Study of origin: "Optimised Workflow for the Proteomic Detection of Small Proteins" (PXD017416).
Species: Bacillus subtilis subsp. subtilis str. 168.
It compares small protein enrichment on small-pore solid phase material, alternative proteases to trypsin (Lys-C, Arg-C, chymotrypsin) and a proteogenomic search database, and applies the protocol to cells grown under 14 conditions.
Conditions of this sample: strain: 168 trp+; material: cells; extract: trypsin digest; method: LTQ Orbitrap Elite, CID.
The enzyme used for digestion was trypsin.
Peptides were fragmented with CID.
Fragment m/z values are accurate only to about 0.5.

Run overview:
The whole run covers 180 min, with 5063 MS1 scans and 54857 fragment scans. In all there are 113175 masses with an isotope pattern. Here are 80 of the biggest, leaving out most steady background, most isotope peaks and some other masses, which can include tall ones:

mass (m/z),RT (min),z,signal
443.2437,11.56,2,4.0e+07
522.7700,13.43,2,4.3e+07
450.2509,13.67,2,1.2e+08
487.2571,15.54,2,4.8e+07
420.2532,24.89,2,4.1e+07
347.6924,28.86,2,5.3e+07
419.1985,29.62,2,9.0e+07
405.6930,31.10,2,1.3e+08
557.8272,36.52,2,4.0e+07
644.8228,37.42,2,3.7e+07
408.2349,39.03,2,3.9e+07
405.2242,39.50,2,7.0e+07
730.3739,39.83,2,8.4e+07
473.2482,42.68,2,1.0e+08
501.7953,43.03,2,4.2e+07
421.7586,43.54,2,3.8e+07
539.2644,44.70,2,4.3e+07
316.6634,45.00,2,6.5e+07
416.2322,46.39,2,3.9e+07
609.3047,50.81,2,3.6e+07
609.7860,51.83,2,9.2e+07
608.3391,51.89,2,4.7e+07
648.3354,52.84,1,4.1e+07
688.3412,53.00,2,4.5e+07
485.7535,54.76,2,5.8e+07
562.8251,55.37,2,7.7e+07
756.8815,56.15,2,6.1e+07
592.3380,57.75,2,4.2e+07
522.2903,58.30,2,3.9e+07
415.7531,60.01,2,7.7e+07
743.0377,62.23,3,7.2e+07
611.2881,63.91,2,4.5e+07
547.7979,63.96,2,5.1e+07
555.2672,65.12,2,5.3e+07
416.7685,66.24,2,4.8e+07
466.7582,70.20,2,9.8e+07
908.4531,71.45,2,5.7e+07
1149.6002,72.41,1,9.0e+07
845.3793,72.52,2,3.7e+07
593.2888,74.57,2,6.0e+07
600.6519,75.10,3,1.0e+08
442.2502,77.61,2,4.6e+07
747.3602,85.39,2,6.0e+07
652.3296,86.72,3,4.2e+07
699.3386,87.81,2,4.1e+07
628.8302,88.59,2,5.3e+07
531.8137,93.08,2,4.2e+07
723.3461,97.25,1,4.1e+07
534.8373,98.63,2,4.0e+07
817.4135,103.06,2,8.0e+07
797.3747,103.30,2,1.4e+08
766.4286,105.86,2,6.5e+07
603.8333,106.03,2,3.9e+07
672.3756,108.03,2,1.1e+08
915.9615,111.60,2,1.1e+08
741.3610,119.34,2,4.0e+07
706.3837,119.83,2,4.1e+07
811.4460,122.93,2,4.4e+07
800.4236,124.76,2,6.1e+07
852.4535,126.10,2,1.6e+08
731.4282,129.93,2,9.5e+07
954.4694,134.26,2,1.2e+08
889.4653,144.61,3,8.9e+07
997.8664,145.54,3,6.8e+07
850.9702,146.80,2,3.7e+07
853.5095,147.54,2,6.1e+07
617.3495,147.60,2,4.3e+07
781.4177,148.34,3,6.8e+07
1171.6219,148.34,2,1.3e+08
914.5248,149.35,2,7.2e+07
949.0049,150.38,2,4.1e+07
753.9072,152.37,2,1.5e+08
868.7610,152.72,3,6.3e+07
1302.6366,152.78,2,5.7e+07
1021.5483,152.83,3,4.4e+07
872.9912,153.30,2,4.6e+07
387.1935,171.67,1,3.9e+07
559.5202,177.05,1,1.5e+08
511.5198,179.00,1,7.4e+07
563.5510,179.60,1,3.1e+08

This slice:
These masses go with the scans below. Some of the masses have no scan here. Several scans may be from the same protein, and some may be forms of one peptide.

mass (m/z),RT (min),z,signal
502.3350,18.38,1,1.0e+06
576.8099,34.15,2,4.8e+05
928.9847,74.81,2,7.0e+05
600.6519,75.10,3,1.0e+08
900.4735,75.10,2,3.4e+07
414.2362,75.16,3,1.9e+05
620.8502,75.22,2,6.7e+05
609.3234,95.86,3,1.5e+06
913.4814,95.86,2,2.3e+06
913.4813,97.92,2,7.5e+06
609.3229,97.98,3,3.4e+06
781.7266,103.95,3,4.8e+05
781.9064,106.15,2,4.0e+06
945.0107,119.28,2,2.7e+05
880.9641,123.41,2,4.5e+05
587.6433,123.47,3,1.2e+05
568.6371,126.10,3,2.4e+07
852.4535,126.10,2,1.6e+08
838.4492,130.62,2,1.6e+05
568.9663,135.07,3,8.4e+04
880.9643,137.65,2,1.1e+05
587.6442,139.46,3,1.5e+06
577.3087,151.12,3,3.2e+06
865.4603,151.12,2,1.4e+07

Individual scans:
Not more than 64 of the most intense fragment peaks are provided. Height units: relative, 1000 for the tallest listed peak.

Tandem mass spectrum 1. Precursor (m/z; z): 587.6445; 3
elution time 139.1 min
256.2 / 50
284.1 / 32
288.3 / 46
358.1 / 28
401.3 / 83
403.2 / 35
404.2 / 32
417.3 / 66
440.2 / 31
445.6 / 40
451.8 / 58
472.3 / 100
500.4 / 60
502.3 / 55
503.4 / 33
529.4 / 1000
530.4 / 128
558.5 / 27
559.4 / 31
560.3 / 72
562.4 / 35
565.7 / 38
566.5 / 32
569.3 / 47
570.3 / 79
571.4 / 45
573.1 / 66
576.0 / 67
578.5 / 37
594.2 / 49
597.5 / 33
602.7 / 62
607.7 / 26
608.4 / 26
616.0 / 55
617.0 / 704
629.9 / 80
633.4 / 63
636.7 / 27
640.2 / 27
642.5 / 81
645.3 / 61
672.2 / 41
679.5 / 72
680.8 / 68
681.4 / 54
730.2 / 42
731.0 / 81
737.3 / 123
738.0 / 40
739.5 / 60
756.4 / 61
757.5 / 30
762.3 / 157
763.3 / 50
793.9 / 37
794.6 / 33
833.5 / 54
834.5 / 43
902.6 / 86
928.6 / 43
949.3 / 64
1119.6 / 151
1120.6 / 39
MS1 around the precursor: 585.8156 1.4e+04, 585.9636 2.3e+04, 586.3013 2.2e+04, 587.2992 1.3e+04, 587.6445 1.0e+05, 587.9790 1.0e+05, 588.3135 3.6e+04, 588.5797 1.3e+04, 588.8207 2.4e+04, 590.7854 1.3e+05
Fragment assignments: 288.3 (y(2) +LR); 401.3 (y(3) +L); 472.3 (y(4) +A); 529.4 (y(5) +G); 642.5 (y(6) +I); 928.6 (y(9) +GDN); 500.4 (y(10)(2+) +A); 284.1 (b(2) +(+57.02)-LL); 562.4 (b(4) +DY); 633.4 (b(5) +A); 762.3 (b(6) +E); 833.5 (b(7) +A); 1119.6 (b(10) +GDN); 560.3 (b(10)(2+)); 617.0 (b(11)(2+) +I); 645.3 (b(12)(2+) +G); 680.8 (b(13)(2+) +A); 737.3 (b(14)(2+) +L); 793.9 (b(15)(2+) +L); 256.2 (a(2)); 530.4 (y(5) isotope); 763.3 (b(6) isotope); 1120.6 (b(10) isotope)
Likeliest peptide: (+57.02)-LLDYAEAGDNIGALLR
Certainty: 0.65
Could also be: nothing close

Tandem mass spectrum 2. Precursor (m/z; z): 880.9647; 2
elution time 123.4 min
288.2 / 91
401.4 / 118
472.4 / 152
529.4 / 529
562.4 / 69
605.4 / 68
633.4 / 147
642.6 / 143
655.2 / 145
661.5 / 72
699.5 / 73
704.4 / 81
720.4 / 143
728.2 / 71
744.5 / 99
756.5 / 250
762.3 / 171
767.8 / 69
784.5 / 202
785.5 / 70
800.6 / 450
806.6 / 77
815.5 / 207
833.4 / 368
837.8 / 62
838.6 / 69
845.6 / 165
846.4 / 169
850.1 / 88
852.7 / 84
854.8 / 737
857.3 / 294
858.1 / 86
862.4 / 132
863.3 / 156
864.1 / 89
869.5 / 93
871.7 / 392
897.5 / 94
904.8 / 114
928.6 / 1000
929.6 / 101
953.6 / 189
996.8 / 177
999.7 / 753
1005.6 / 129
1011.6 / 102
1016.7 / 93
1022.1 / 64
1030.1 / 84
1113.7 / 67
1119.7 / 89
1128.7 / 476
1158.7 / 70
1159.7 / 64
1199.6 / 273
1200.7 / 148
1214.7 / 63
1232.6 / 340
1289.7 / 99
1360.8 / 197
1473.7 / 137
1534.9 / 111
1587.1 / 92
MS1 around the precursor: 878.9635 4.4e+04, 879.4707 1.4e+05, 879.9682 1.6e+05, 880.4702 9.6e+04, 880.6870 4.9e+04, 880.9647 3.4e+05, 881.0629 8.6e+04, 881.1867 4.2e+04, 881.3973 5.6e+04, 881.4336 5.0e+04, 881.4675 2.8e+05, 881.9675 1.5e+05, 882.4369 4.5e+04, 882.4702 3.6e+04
Fragment assignments: 288.2 (y(2) +LR); 401.4 (y(3) +L); 472.4 (y(4) +A); 529.4 (y(5) +G); 642.6 (y(6) +I); 756.5 (y(7) +N); 871.7 (y(8) +D); 928.6 (y(9) +G); 999.7 (y(10) +A); 1128.7 (y(11) +E); 1199.6 (y(12) +A); 562.4 (b(4)); 633.4 (b(5) +A); 762.3 (b(6) +E); 833.4 (b(7) +A); 1005.6 (b(9) +GD); 1119.7 (b(10) +N); 1232.6 (b(11) +I); 1289.7 (b(12) +G); 1360.8 (b(13) +A); 1473.7 (b(14) +L); 744.5 (b(6)-18); 815.5 (b(7)-18); 1214.7 (b(11)-18); 605.4 (a(5)); 929.6 (y(9) isotope); 1200.7 (y(12) isotope)
Likeliest peptide: (+57.02)-LLDYAEAGDNIGALLR
Certainty: 0.55
Could also be: LLD(+57.02)YAEAGDNIGALLR (confidence 0.15)

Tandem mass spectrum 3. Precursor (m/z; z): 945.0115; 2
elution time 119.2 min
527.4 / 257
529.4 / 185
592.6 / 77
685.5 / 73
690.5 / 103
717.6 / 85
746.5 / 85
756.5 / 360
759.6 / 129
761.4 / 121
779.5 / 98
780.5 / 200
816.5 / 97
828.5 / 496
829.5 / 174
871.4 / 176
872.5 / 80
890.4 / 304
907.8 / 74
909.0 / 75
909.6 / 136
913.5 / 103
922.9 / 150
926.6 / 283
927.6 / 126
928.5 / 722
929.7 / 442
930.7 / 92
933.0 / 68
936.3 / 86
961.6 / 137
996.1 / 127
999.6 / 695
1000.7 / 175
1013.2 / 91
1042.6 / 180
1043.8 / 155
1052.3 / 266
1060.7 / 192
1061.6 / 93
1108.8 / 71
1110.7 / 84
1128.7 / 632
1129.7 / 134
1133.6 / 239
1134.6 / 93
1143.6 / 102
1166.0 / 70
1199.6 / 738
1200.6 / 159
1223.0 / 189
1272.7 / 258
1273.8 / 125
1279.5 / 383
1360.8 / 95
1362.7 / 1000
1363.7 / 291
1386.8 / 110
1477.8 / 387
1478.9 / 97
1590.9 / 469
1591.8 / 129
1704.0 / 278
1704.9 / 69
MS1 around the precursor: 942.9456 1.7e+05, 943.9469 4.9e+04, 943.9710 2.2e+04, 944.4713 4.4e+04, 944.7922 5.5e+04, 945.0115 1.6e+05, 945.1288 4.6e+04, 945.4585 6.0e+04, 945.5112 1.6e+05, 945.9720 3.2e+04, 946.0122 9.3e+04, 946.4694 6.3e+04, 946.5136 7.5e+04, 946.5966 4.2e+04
Fragment assignments: 529.4 (y(5)); 756.5 (y(7) +NI); 871.4 (y(8) +D); 928.5 (y(9) +G); 999.6 (y(10) +A); 1128.7 (y(11) +E); 1199.6 (y(12) +A); 1362.7 (y(13) +Y); 1477.8 (y(14) +D); 1590.9 (y(15) +L); 1704.0 (y(16) +L); 527.4 (b(4)); 690.5 (b(5) +Y); 761.4 (b(6) +A); 890.4 (b(7) +E); 961.6 (b(8) +A); 1133.6 (b(10) +GD); 1360.8 (b(12) +NI); 936.3 (prec-18(2+)); 929.7 (y(9) isotope); 1000.7 (y(10) isotope); 1129.7 (y(11) isotope); 1134.6 (b(10) isotope); 1200.6 (y(12) isotope); 1363.7 (y(13) isotope); 1478.9 (y(14) isotope); 1591.8 (y(15) isotope); 1704.9 (y(16) isotope)
Likeliest peptide: (+57.02)-KLLDYAEAGDNIGALLR
Certainty: 0.75
Could also be: K(+57.02)LLDYAEAGDNIGALLR (confidence 0.10)

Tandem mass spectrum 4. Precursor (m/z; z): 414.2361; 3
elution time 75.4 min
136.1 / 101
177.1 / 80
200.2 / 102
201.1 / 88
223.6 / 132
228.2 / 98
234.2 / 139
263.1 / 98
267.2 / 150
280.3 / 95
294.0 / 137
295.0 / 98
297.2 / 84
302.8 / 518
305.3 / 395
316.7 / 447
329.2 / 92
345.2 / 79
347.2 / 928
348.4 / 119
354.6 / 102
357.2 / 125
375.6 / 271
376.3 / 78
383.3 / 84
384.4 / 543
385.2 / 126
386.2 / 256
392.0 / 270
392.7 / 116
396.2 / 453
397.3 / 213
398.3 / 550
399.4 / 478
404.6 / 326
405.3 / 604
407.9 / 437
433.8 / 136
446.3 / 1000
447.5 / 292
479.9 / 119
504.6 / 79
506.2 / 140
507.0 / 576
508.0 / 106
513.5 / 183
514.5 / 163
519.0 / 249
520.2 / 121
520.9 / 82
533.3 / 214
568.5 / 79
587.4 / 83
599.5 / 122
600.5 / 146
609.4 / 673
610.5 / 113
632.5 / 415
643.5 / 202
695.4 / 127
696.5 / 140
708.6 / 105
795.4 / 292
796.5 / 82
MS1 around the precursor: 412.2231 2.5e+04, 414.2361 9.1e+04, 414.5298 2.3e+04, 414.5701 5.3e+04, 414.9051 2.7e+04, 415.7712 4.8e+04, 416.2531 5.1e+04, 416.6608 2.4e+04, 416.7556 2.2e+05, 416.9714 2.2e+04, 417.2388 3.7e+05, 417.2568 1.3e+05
Fragment assignments: 234.2 (y(2) +SK); 347.2 (y(3) +L); 446.3 (y(4) +V); 609.4 (y(5) +Y); 708.6 (y(6) +V); 519.0 (y(9)(2+) +KAE); 533.3 (b(4)); 267.2 (b(4)(2+)); 632.5 (b(5) +V); 316.7 (b(5)(2+)); 795.4 (b(6) +Y); 398.3 (b(6)(2+)); 504.6 (b(8)(2+) +VL); 329.2 (y(3)-18); 386.2 (b(3)-18); 177.1 (a(1)); 376.3 (a(3)); 305.3 (y(5)(2+) or a(2)); 136.1 (immonium Y); 610.5 (y(5) isotope); 796.5 (b(6) isotope)
Likeliest peptide: (+57.02)-FKAEVYVLSK
Certainty: 0.65
Could also be: FK(+57.02)AEVYVLSK (confidence 0.05)

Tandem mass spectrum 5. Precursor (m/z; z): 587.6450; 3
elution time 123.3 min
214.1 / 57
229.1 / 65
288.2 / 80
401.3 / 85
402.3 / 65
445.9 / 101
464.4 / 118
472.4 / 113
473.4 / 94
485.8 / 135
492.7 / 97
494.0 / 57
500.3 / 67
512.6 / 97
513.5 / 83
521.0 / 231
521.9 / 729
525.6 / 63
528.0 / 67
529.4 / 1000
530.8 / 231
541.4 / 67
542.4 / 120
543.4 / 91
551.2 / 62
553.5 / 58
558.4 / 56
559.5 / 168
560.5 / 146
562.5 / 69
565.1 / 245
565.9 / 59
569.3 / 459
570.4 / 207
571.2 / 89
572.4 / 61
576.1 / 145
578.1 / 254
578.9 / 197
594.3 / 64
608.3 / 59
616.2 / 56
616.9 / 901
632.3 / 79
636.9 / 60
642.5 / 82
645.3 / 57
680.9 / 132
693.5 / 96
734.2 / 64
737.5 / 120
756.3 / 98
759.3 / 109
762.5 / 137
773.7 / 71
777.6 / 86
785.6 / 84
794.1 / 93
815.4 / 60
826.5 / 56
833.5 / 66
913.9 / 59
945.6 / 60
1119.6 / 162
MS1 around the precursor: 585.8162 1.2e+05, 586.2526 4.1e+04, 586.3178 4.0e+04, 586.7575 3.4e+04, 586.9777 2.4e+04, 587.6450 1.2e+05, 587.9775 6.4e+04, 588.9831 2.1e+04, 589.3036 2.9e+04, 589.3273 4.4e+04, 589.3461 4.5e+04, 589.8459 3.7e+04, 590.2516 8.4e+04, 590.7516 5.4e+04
Fragment assignments: 288.2 (y(2) +LR); 401.3 (y(3) +L); 472.4 (y(4) +A); 529.4 (y(5) +G); 642.5 (y(6) +I); 500.3 (y(10)(2+)); 565.1 (y(11)(2+) +E); 562.5 (b(4)); 762.5 (b(6) +AE); 833.5 (b(7) +A); 445.9 (b(8)(2+) +G); 1119.6 (b(10) +DN); 616.9 (b(11)(2+) +I); 680.9 (b(13)(2+) +GA); 737.5 (b(14)(2+) +L); 794.1 (b(15)(2+) +L); 815.4 (b(7)-18)
Likeliest peptide: (+57.02)-LLDYAEAGDNIGALLR
Certainty: 0.50
Could also be: LLDYAE(+57.02)AGDNIGALLR (confidence 0.15); LLD(+57.02)YAEAGDNIGALLR (confidence 0.05)

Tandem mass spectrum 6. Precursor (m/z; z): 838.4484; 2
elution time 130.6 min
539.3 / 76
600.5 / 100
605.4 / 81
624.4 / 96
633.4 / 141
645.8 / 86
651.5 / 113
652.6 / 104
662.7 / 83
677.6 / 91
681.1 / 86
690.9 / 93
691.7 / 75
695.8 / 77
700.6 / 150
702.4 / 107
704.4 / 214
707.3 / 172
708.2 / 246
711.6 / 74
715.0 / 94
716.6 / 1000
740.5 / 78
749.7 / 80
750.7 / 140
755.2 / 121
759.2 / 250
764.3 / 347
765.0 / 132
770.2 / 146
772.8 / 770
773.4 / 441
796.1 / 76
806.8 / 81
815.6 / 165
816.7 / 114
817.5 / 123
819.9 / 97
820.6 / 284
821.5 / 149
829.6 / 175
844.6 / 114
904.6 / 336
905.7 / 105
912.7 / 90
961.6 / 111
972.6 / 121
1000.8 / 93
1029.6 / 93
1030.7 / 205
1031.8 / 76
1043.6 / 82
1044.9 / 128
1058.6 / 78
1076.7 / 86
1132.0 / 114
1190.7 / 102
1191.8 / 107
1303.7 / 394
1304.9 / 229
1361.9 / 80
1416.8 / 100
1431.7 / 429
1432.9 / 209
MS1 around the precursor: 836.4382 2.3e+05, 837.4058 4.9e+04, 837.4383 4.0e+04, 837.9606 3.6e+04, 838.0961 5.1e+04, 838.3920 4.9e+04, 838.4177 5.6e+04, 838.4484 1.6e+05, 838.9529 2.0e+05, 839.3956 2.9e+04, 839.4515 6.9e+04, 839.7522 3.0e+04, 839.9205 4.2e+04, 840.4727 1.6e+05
Fragment assignments: 600.5 (y(6)); 972.6 (y(10)); 1043.6 (y(11) +A); 633.4 (b(5)); 704.4 (b(6) +A); 904.6 (b(8) +EA); 961.6 (b(9) +G); 1076.7 (b(10) +D); 1190.7 (b(11) +N); 1303.7 (b(12) +I); 1431.7 (b(14) +GA); 716.6 (b(14)(2+)); 772.8 (b(15)(2+) +L); 815.6 (b(7)-18); 1058.6 (b(10)-18); 605.4 (a(5)); 829.6 (prec-18(2+)); 905.7 (b(8) isotope); 1304.9 (b(12) isotope); 1432.9 (b(14) isotope)
Likeliest peptide: KLLDYAEAGDNIGALL
Certainty: 0.99
Could also be: nothing close

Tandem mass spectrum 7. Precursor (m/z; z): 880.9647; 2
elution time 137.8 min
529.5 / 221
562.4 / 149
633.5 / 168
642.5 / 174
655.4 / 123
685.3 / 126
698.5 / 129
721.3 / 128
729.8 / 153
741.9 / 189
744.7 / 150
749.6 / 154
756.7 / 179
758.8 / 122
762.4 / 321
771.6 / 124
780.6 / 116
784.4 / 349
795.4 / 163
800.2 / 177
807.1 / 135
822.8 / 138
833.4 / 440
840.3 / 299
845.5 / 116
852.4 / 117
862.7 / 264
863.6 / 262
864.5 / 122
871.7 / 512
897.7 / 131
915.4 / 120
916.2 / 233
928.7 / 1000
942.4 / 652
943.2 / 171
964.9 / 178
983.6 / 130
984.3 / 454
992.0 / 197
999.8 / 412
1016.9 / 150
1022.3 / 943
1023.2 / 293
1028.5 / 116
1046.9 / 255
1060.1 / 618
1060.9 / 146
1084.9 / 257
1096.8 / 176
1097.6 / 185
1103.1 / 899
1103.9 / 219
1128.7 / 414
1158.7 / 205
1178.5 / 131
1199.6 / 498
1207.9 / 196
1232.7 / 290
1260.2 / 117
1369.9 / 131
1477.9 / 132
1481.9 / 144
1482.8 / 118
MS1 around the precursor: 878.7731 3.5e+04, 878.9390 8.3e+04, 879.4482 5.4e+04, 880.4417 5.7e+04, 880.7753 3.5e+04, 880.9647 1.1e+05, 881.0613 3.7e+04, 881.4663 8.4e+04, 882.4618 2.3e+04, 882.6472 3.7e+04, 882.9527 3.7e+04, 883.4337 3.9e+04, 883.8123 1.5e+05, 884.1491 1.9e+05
Fragment assignments: 529.5 (y(5)); 642.5 (y(6) +I); 756.7 (y(7) +N); 871.7 (y(8) +D); 928.7 (y(9) +G); 999.8 (y(10) +A); 1128.7 (y(11) +E); 1199.6 (y(12) +A); 1477.9 (y(14) +DY); 562.4 (b(4)); 633.5 (b(5) +A); 762.4 (b(6) +E); 833.4 (b(7) +A); 1232.7 (b(11))
Likeliest peptide: (+57.02)-LLDYAEAGDNIGALLR
Certainty: 0.55
Could also be: nothing close

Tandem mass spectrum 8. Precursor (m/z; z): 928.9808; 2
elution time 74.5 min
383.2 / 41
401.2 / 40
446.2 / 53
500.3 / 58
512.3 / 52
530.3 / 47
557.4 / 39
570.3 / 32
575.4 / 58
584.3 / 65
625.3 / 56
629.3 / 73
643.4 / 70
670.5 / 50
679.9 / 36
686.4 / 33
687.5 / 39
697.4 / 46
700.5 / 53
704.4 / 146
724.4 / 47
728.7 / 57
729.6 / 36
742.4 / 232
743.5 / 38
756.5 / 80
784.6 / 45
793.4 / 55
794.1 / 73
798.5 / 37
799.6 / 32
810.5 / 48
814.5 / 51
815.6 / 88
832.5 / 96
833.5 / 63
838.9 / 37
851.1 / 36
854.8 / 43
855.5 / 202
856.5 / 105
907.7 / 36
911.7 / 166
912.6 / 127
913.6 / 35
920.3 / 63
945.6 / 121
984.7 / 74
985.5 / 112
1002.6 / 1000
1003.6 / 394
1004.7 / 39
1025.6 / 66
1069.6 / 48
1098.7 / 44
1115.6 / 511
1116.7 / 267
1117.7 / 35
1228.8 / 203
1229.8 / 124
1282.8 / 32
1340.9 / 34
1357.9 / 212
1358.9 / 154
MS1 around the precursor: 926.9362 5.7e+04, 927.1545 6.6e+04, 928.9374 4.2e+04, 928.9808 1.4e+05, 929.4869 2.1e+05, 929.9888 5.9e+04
Fragment assignments: 446.2 (y(3) +NK(+57.02)K); 575.4 (y(4) +E); 704.4 (y(5) +E); 832.5 (y(6) +Q); 945.6 (y(7) +L); 1002.6 (y(8) +G); 1115.6 (y(9) +I); 1228.8 (y(10) +I); 1357.9 (y(11) +E); 851.1 (y(14)(2+) +DEV); 401.2 (b(4)); 500.3 (b(5) +V); 629.3 (b(6) +E); 742.4 (b(7) +I); 855.5 (b(8) +I); 1025.6 (b(10) +GL); 1282.8 (b(12) +QE); 557.4 (y(4)-18); 686.4 (y(5)-18); 814.5 (y(6)-18); 985.5 (y(8)-17); 1098.7 (y(9)-17); 383.2 (b(4)-18); 724.4 (b(7)-18); 743.5 (b(7) isotope); 833.5 (y(6) isotope); 856.5 (b(8) isotope); 1003.6 (y(8) isotope); 1116.7 (y(9) isotope); 1229.8 (y(10) isotope); 1358.9 (y(11) isotope)
Likeliest peptide: VGDEVEIIGLQEENK(+57.02)K
Certainty: 0.50
Could also be: VGDEVEIIGLQEE(+57.02)NKK (confidence 0.20)

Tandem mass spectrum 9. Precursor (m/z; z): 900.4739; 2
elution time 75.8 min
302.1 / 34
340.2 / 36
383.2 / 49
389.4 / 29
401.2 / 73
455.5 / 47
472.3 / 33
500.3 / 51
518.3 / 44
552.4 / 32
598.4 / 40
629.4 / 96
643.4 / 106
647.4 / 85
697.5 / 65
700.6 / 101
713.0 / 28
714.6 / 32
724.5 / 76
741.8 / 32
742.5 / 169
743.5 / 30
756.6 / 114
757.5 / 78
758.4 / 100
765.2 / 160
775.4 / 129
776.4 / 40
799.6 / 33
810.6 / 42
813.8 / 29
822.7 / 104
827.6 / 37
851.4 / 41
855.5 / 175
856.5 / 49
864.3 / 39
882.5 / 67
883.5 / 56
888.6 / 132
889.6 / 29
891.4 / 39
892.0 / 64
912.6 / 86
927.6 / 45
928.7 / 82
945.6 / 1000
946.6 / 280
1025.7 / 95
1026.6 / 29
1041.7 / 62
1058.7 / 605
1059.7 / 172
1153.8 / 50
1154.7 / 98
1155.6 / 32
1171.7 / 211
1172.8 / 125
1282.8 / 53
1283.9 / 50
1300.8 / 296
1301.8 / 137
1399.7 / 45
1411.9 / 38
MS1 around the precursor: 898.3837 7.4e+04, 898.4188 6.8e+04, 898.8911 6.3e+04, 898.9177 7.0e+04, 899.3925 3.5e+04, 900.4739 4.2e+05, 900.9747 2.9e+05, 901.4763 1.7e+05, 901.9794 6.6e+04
Fragment assignments: 389.4 (y(3) +NKK); 518.3 (y(4) +E); 647.4 (y(5) +E); 775.4 (y(6) +Q); 888.6 (y(7) +L); 945.6 (y(8) +G); 1058.7 (y(9) +I); 1171.7 (y(10) +I); 1300.8 (y(11) +E); 700.6 (y(12)(2+) +V); 765.2 (y(13)(2+) +E); 822.7 (y(14)(2+) +D); 401.2 (b(4)); 500.3 (b(5) +V); 742.5 (b(7) +EI); 855.5 (b(8) +I); 912.6 (b(9) +G); 1025.7 (b(10) +L); 1411.9 (b(13) +QEE); 758.4 (y(6)-17); 927.6 (y(8)-18); 1041.7 (y(9)-17); 1154.7 (y(10)-17); 383.2 (b(4)-18); 724.5 (b(7)-18); 472.3 (a(5)); 714.6 (a(7)); 629.4 (b(6) or y(5)-18); 743.5 (b(7) isotope); 776.4 (y(6) isotope); 856.5 (b(8) isotope); 889.6 (y(7) isotope); 946.6 (y(8) isotope); 1026.6 (b(10) isotope); 1059.7 (y(9) isotope); 1155.6 (y(10)-17 isotope); 1172.8 (y(10) isotope); 1301.8 (y(11) isotope)
Likeliest peptide: VGDEVEIIGLQEENKK
Certainty: 0.99
Could also be: nothing close

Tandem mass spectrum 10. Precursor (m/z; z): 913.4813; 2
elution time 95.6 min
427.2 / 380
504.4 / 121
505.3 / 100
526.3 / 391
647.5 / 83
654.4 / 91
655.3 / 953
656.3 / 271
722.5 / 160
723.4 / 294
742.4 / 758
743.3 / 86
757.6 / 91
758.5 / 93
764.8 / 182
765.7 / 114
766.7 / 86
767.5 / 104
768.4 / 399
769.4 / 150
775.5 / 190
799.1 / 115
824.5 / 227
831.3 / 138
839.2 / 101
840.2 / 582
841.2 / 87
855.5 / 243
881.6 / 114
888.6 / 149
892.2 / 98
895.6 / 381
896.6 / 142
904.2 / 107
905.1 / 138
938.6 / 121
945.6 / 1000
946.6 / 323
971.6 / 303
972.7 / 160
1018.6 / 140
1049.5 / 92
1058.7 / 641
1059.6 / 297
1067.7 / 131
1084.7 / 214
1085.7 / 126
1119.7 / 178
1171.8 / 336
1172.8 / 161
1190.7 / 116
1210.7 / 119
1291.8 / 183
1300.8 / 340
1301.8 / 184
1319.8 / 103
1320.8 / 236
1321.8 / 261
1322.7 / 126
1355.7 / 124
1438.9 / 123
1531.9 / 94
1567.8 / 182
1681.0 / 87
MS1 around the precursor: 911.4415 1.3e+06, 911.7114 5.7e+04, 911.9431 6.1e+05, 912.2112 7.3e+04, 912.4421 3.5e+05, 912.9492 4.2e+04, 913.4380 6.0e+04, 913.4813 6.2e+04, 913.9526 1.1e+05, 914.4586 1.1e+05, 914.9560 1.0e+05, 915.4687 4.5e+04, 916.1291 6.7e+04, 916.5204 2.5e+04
Compared with scan 9, the neutral mass is about 26.01 Da heavier. Recurring here: scan 9's y(5), y(6), y(7), y(8), y(9), y(10) and y(11). Shifted by that mass: that scan's b(4) to 427.2, b(5) to 526.3, b(7) to 768.4, b(8) to 881.6, b(9) to 938.6.
Fragment assignments: 647.5 (y(5)); 775.5 (y(6) +Q); 888.6 (y(7) +L); 945.6 (y(8) +G); 1058.7 (y(9) +I); 1171.8 (y(10) +I); 1300.8 (y(11) +E); 427.2 (b(4)); 526.3 (b(5) +V); 655.3 (b(6) +E); 768.4 (b(7) +I); 881.6 (b(8) +I); 938.6 (b(9) +G); 758.5 (y(6)-17); 1291.8 (b(12)-17); 656.3 (b(6) isotope); 769.4 (b(7) isotope); 946.6 (y(8) isotope); 1059.6 (y(9) isotope); 1172.8 (y(10) isotope); 1301.8 (y(11) isotope)
Likeliest peptide: (+26.02)-VGDEVEIIGLQEENKK
Certainty: 0.90
Could also be: nothing close

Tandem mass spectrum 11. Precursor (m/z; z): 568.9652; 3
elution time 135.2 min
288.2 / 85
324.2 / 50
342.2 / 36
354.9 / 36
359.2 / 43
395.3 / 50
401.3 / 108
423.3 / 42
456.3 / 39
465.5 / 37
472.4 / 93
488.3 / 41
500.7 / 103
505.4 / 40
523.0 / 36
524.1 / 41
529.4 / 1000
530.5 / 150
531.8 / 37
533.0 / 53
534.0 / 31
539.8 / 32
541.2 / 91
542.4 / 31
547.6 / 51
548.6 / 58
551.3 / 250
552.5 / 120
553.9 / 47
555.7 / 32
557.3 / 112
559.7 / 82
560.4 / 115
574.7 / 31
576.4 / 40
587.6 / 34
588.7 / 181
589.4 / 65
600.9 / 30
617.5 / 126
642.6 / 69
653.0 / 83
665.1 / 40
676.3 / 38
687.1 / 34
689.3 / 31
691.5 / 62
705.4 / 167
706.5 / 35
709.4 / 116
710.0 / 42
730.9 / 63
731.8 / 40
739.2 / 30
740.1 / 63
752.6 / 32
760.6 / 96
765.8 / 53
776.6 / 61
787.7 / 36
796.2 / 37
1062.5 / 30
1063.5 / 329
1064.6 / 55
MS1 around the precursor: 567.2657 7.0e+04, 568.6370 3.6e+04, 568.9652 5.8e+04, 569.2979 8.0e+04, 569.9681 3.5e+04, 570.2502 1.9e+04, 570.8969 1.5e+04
Fragment assignments: 288.2 (y(2) +LR); 401.3 (y(3) +L); 472.4 (y(4) +A); 529.4 (y(5) +G); 642.6 (y(6) +I); 465.5 (y(9)(2+) +GDN(+0.98)); 500.7 (y(10)(2+) +A); 600.9 (y(12)(2+) +AE); 342.2 (b(3) +LLD); 505.4 (b(4) +Y); 576.4 (b(5) +A); 705.4 (b(6) +E); 776.6 (b(7) +A); 1063.5 (b(10) +GDN(+0.98)); 588.7 (b(11)(2+) +I); 617.5 (b(12)(2+) +G); 653.0 (b(13)(2+) +A); 709.4 (b(14)(2+) +L); 324.2 (b(3)-18); 530.5 (y(5) isotope); 706.5 (b(6) isotope); 1064.6 (b(10) isotope)
Likeliest peptide: LLDYAEAGDN(+0.98)IGALLR
Certainty: 0.90
Could also be: nothing close

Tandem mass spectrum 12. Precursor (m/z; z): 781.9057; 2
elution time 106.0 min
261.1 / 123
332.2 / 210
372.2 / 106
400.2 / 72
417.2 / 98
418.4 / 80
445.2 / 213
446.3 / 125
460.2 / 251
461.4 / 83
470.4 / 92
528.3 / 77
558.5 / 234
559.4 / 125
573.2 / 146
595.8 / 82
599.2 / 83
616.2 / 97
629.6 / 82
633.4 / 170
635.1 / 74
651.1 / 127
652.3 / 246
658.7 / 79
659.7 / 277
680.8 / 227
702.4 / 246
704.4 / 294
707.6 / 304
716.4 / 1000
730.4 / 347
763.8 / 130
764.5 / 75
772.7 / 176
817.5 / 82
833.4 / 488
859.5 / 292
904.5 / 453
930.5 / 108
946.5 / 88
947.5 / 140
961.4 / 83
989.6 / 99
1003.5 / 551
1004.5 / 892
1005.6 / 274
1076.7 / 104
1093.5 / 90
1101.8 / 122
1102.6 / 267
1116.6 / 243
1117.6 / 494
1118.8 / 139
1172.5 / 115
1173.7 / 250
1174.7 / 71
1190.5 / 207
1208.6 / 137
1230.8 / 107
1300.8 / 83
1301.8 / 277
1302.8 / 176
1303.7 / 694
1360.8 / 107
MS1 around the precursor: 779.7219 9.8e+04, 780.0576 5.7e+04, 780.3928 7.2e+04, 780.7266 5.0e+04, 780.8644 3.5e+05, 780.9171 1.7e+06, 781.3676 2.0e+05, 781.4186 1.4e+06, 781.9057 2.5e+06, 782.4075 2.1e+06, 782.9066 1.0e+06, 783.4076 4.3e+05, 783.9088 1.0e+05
Against scan 6, this peptide measures about 113.09 Da lighter. Recurring here: scan 6's b(5), b(6), b(8), b(9), b(10), b(12) and b(14)(2+). Moved by the same mass: that scan's y(10) to 859.5 (y(9) here), y(11) to 930.5 (y(10) here).
Fragment assignments: 730.4 (y(8)); 859.5 (y(9) +E); 930.5 (y(10) +A); 1093.5 (y(11) +Y); 1208.6 (y(12) +D); 470.4 (b(4)); 633.4 (b(5) +Y); 704.4 (b(6) +A); 833.4 (b(7) +E); 417.2 (b(7)(2+)); 904.5 (b(8) +A); 961.4 (b(9) +G); 1076.7 (b(10) +D); 1303.7 (b(12) +NI); 1360.8 (b(13) +G); 716.4 (b(14)(2+) +A); 1190.5 (b(11) or y(12)-18)
Likeliest peptide: KLLDYAEAGDNIGAL
Certainty: 0.99
Could also be: nothing close

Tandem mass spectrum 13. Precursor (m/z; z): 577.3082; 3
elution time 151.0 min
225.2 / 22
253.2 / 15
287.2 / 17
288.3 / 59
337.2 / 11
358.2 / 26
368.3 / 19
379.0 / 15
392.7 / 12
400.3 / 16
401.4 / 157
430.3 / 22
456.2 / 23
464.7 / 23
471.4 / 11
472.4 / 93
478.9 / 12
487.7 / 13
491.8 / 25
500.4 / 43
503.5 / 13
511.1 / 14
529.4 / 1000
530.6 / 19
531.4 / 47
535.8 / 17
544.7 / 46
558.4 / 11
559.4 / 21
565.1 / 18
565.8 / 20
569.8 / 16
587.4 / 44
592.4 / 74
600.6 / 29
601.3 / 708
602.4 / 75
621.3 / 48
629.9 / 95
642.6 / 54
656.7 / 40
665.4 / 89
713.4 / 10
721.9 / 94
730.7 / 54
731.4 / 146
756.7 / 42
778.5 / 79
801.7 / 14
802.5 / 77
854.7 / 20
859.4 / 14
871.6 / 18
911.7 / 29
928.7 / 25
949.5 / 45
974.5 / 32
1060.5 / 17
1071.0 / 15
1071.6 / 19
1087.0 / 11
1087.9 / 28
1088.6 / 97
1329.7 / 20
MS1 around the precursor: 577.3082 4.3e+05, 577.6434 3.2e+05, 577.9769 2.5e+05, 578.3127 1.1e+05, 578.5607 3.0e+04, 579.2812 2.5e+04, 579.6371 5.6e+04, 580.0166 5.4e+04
Relative to scan 11, the neutral mass is about 25.03 Da heavier. The peaks in common include scan 11's y(2), y(3), y(4), y(5), y(6), y(10)(2+) and y(12)(2+). Shifted by that mass, divided by the ion's charge: that scan's b(10) to 1088.6, b(11)(2+) to 601.3, b(12)(2+) to 629.9, b(13)(2+) to 665.4, b(14)(2+) to 721.9.
Fragment assignments: 288.3 (y(2) +LR); 401.4 (y(3) +L); 472.4 (y(4) +A); 529.4 (y(5) +G); 642.6 (y(6) +I); 756.7 (y(7) +N); 871.6 (y(8) +D); 928.7 (y(9) +G); 464.7 (y(9)(2+)); 500.4 (y(10)(2+) +A); 600.6 (y(12)(2+) +AE); 531.4 (b(4)); 602.4 (b(5) +A); 731.4 (b(6) +E); 802.5 (b(7) +A); 430.3 (b(8)(2+) +G); 974.5 (b(9) +D); 1088.6 (b(10) +N); 601.3 (b(11)(2+) +I); 629.9 (b(12)(2+) +G); 665.4 (b(13)(2+) +A); 721.9 (b(14)(2+) +L); 778.5 (b(15)(2+) +L)
Likeliest peptide: (+26.02)-LLDYAEAGDNIGALLR
Certainty: 0.85
Could also be: nothing close

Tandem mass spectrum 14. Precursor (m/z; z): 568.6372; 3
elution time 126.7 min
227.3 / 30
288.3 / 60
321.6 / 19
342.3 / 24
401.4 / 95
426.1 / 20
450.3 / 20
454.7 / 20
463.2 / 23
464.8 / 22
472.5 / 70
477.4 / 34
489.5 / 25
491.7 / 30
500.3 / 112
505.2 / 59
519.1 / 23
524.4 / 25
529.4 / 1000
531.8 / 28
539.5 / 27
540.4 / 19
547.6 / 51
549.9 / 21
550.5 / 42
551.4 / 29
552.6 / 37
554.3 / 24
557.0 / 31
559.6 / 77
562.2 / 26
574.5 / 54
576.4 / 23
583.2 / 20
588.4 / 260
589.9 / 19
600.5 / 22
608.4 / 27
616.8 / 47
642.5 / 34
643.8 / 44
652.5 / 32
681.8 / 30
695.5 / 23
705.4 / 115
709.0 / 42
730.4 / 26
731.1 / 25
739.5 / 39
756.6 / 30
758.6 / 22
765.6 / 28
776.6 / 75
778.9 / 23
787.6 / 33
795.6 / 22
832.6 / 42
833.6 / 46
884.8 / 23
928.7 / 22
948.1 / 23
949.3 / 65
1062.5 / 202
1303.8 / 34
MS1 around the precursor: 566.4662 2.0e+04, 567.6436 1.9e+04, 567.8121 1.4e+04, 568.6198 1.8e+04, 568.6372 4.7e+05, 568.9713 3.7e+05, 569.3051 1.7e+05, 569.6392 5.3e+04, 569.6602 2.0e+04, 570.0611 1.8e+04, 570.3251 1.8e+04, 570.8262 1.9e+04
Against scan 11, the neutral mass is about 0.98 Da lighter. Shared peaks include that scan's b(14)(2+), y(2), y(3), y(4), y(5), y(6), y(10)(2+) and y(12)(2+).
Fragment assignments: 288.3 (y(2) +LR); 401.4 (y(3) +L); 472.5 (y(4) +A); 529.4 (y(5) +G); 642.5 (y(6) +I); 928.7 (y(9) +GDN); 464.8 (y(9)(2+)); 500.3 (y(10)(2+) +A); 600.5 (y(12)(2+) +AE); 227.3 (b(2) +LL); 342.3 (b(3) +D); 505.2 (b(4) +Y); 576.4 (b(5) +A); 705.4 (b(6) +E); 776.6 (b(7) +A); 833.6 (b(8) +G); 1062.5 (b(10) +DN); 531.8 (b(10)(2+)); 588.4 (b(11)(2+) +I); 616.8 (b(12)(2+) +G); 1303.8 (b(13) +A); 652.5 (b(13)(2+)); 709.0 (b(14)(2+) +L); 765.6 (b(15)(2+) +L)
Likeliest peptide: LLDYAEAGDNIGALLR
Certainty: 0.99
Could also be: nothing close

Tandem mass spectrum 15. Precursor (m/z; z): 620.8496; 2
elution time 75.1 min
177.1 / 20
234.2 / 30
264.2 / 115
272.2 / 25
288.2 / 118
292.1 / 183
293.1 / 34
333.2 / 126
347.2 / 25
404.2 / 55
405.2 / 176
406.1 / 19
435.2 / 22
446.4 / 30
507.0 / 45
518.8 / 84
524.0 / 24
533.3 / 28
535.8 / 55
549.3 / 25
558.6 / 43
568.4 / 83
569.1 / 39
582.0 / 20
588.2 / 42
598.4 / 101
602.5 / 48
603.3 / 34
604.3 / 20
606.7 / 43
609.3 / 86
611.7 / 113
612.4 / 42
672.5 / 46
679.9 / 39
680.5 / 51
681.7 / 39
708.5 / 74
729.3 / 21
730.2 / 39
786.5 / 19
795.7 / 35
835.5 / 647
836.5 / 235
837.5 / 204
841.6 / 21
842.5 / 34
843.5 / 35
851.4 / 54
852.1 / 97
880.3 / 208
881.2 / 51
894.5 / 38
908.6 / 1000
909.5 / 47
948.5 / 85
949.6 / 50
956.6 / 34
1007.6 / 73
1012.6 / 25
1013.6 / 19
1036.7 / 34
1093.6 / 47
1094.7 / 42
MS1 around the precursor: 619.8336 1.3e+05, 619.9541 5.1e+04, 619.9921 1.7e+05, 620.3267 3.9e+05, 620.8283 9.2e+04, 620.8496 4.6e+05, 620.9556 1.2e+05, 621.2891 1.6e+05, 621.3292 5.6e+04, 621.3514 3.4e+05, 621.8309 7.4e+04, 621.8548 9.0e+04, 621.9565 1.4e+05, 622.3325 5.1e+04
Fragment assignments: 234.2 (y(2) +SK); 347.2 (y(3) +L); 446.4 (y(4) +V); 609.3 (y(5) +Y); 708.5 (y(6) +V); 837.5 (y(7) +E); 908.6 (y(8) +A); 1036.7 (y(9) +K); 518.8 (y(9)(2+)); 333.2 (b(2) +(+57.02)-FK); 404.2 (b(3) +A); 533.3 (b(4) +E); 894.5 (b(7) +VYV); 1007.6 (b(8) +L); 1094.7 (b(9) +S); 177.1 (a(1)); 611.7 (prec-18(2+)); 909.5 (y(8) isotope)
Likeliest peptide: (+57.02)-FKAEVYVLSK
Certainty: 0.85
Could also be: nothing close

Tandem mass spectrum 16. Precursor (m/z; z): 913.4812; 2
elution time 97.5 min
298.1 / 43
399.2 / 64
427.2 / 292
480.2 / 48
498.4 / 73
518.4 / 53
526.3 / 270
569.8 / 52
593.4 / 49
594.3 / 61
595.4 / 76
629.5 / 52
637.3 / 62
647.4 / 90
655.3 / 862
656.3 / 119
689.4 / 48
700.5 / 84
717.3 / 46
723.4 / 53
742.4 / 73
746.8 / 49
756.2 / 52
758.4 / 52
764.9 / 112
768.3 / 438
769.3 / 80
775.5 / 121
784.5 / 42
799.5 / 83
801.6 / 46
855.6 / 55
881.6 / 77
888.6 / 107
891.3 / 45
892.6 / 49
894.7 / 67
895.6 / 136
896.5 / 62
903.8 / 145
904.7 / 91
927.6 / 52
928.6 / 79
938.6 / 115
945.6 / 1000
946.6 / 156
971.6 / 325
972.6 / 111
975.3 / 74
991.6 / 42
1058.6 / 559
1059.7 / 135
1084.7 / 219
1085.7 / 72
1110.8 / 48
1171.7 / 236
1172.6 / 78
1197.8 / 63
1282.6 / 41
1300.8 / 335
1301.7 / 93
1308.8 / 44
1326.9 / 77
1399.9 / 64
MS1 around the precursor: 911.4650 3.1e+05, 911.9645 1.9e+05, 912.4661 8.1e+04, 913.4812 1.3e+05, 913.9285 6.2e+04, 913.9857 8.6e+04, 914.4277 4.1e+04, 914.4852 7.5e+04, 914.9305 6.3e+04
The same precursor as scan 10, but 2 min later. The peaks in common include that scan's b(9), y(5), y(6), y(7), y(8), y(9), y(10) and y(11).
Fragment assignments: 518.4 (y(4)); 647.4 (y(5) +E); 775.5 (y(6) +Q); 888.6 (y(7) +L); 945.6 (y(8) +G); 1058.6 (y(9) +I); 1171.7 (y(10) +I); 1300.8 (y(11) +E); 1399.9 (y(12) +V); 700.5 (y(12)(2+)); 764.9 (y(13)(2+) +E); 298.1 (b(3) +(+26.02)-VGD); 427.2 (b(4) +E); 526.3 (b(5) +V); 655.3 (b(6) +E); 768.3 (b(7) +I); 881.6 (b(8) +I); 938.6 (b(9) +G); 1308.8 (b(12) +LQE); 758.4 (y(6)-17); 927.6 (y(8)-18); 637.3 (b(6)-18); 399.2 (a(4)); 498.4 (a(5)); 656.3 (b(6) isotope); 769.3 (b(7) isotope); 946.6 (y(8) isotope); 1059.7 (y(9) isotope); 1172.6 (y(10) isotope); 1301.7 (y(11) isotope)
Likeliest peptide: (+26.02)-VGDEVEIIGLQEENKK
Certainty: 0.90
Could also be: nothing close

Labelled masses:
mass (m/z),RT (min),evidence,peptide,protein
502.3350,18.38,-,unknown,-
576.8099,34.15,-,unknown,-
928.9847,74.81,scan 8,VGDEVEIIGLQEENK(+57.02)K (only a guess),"tuf, if the peptide is right"
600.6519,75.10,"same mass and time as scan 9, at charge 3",VGDEVEIIGLQEENKK,tuf
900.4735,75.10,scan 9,VGDEVEIIGLQEENKK,tuf
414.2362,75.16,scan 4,(+57.02)-FKAEVYVLSK (uncertain),"tuf, if the peptide is right"
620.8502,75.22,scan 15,(+57.02)-FKAEVYVLSK,tuf
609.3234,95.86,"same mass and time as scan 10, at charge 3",(+26.02)-VGDEVEIIGLQEENKK,tuf
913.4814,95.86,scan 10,(+26.02)-VGDEVEIIGLQEENKK,tuf
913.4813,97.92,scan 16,(+26.02)-VGDEVEIIGLQEENKK,tuf
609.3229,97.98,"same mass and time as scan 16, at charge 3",(+26.02)-VGDEVEIIGLQEENKK,tuf
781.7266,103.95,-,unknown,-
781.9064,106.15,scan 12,KLLDYAEAGDNIGAL,tuf
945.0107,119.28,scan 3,(+57.02)-KLLDYAEAGDNIGALLR (site uncertain),tuf
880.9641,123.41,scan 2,(+57.02)-LLDYAEAGDNIGALLR (uncertain),"tuf, if the peptide is right"
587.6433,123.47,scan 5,(+57.02)-LLDYAEAGDNIGALLR (uncertain),"tuf, if the peptide is right"
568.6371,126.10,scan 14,LLDYAEAGDNIGALLR,tuf
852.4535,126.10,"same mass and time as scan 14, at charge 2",LLDYAEAGDNIGALLR,tuf
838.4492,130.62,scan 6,KLLDYAEAGDNIGALL,tuf
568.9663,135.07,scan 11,LLDYAEAGDN(+0.98)IGALLR,tuf
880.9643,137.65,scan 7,(+57.02)-LLDYAEAGDNIGALLR (uncertain),"tuf, if the peptide is right"
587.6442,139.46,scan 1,(+57.02)-LLDYAEAGDNIGALLR (uncertain),"tuf, if the peptide is right"
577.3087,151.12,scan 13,(+26.02)-LLDYAEAGDNIGALLR,tuf
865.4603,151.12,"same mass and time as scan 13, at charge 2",(+26.02)-LLDYAEAGDNIGALLR,tuf

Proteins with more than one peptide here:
- Scans 3, 6, 9, 10, 11, 12, 13, 14, 15 and 16: 6 peptides of Elongation factor Tu (tuf, P33166). These scans cover residues 240-255, 266-282 and 307-316 of its 396 residues. Scans 1, 2, 4, 5, 7 and 8 may belong here too.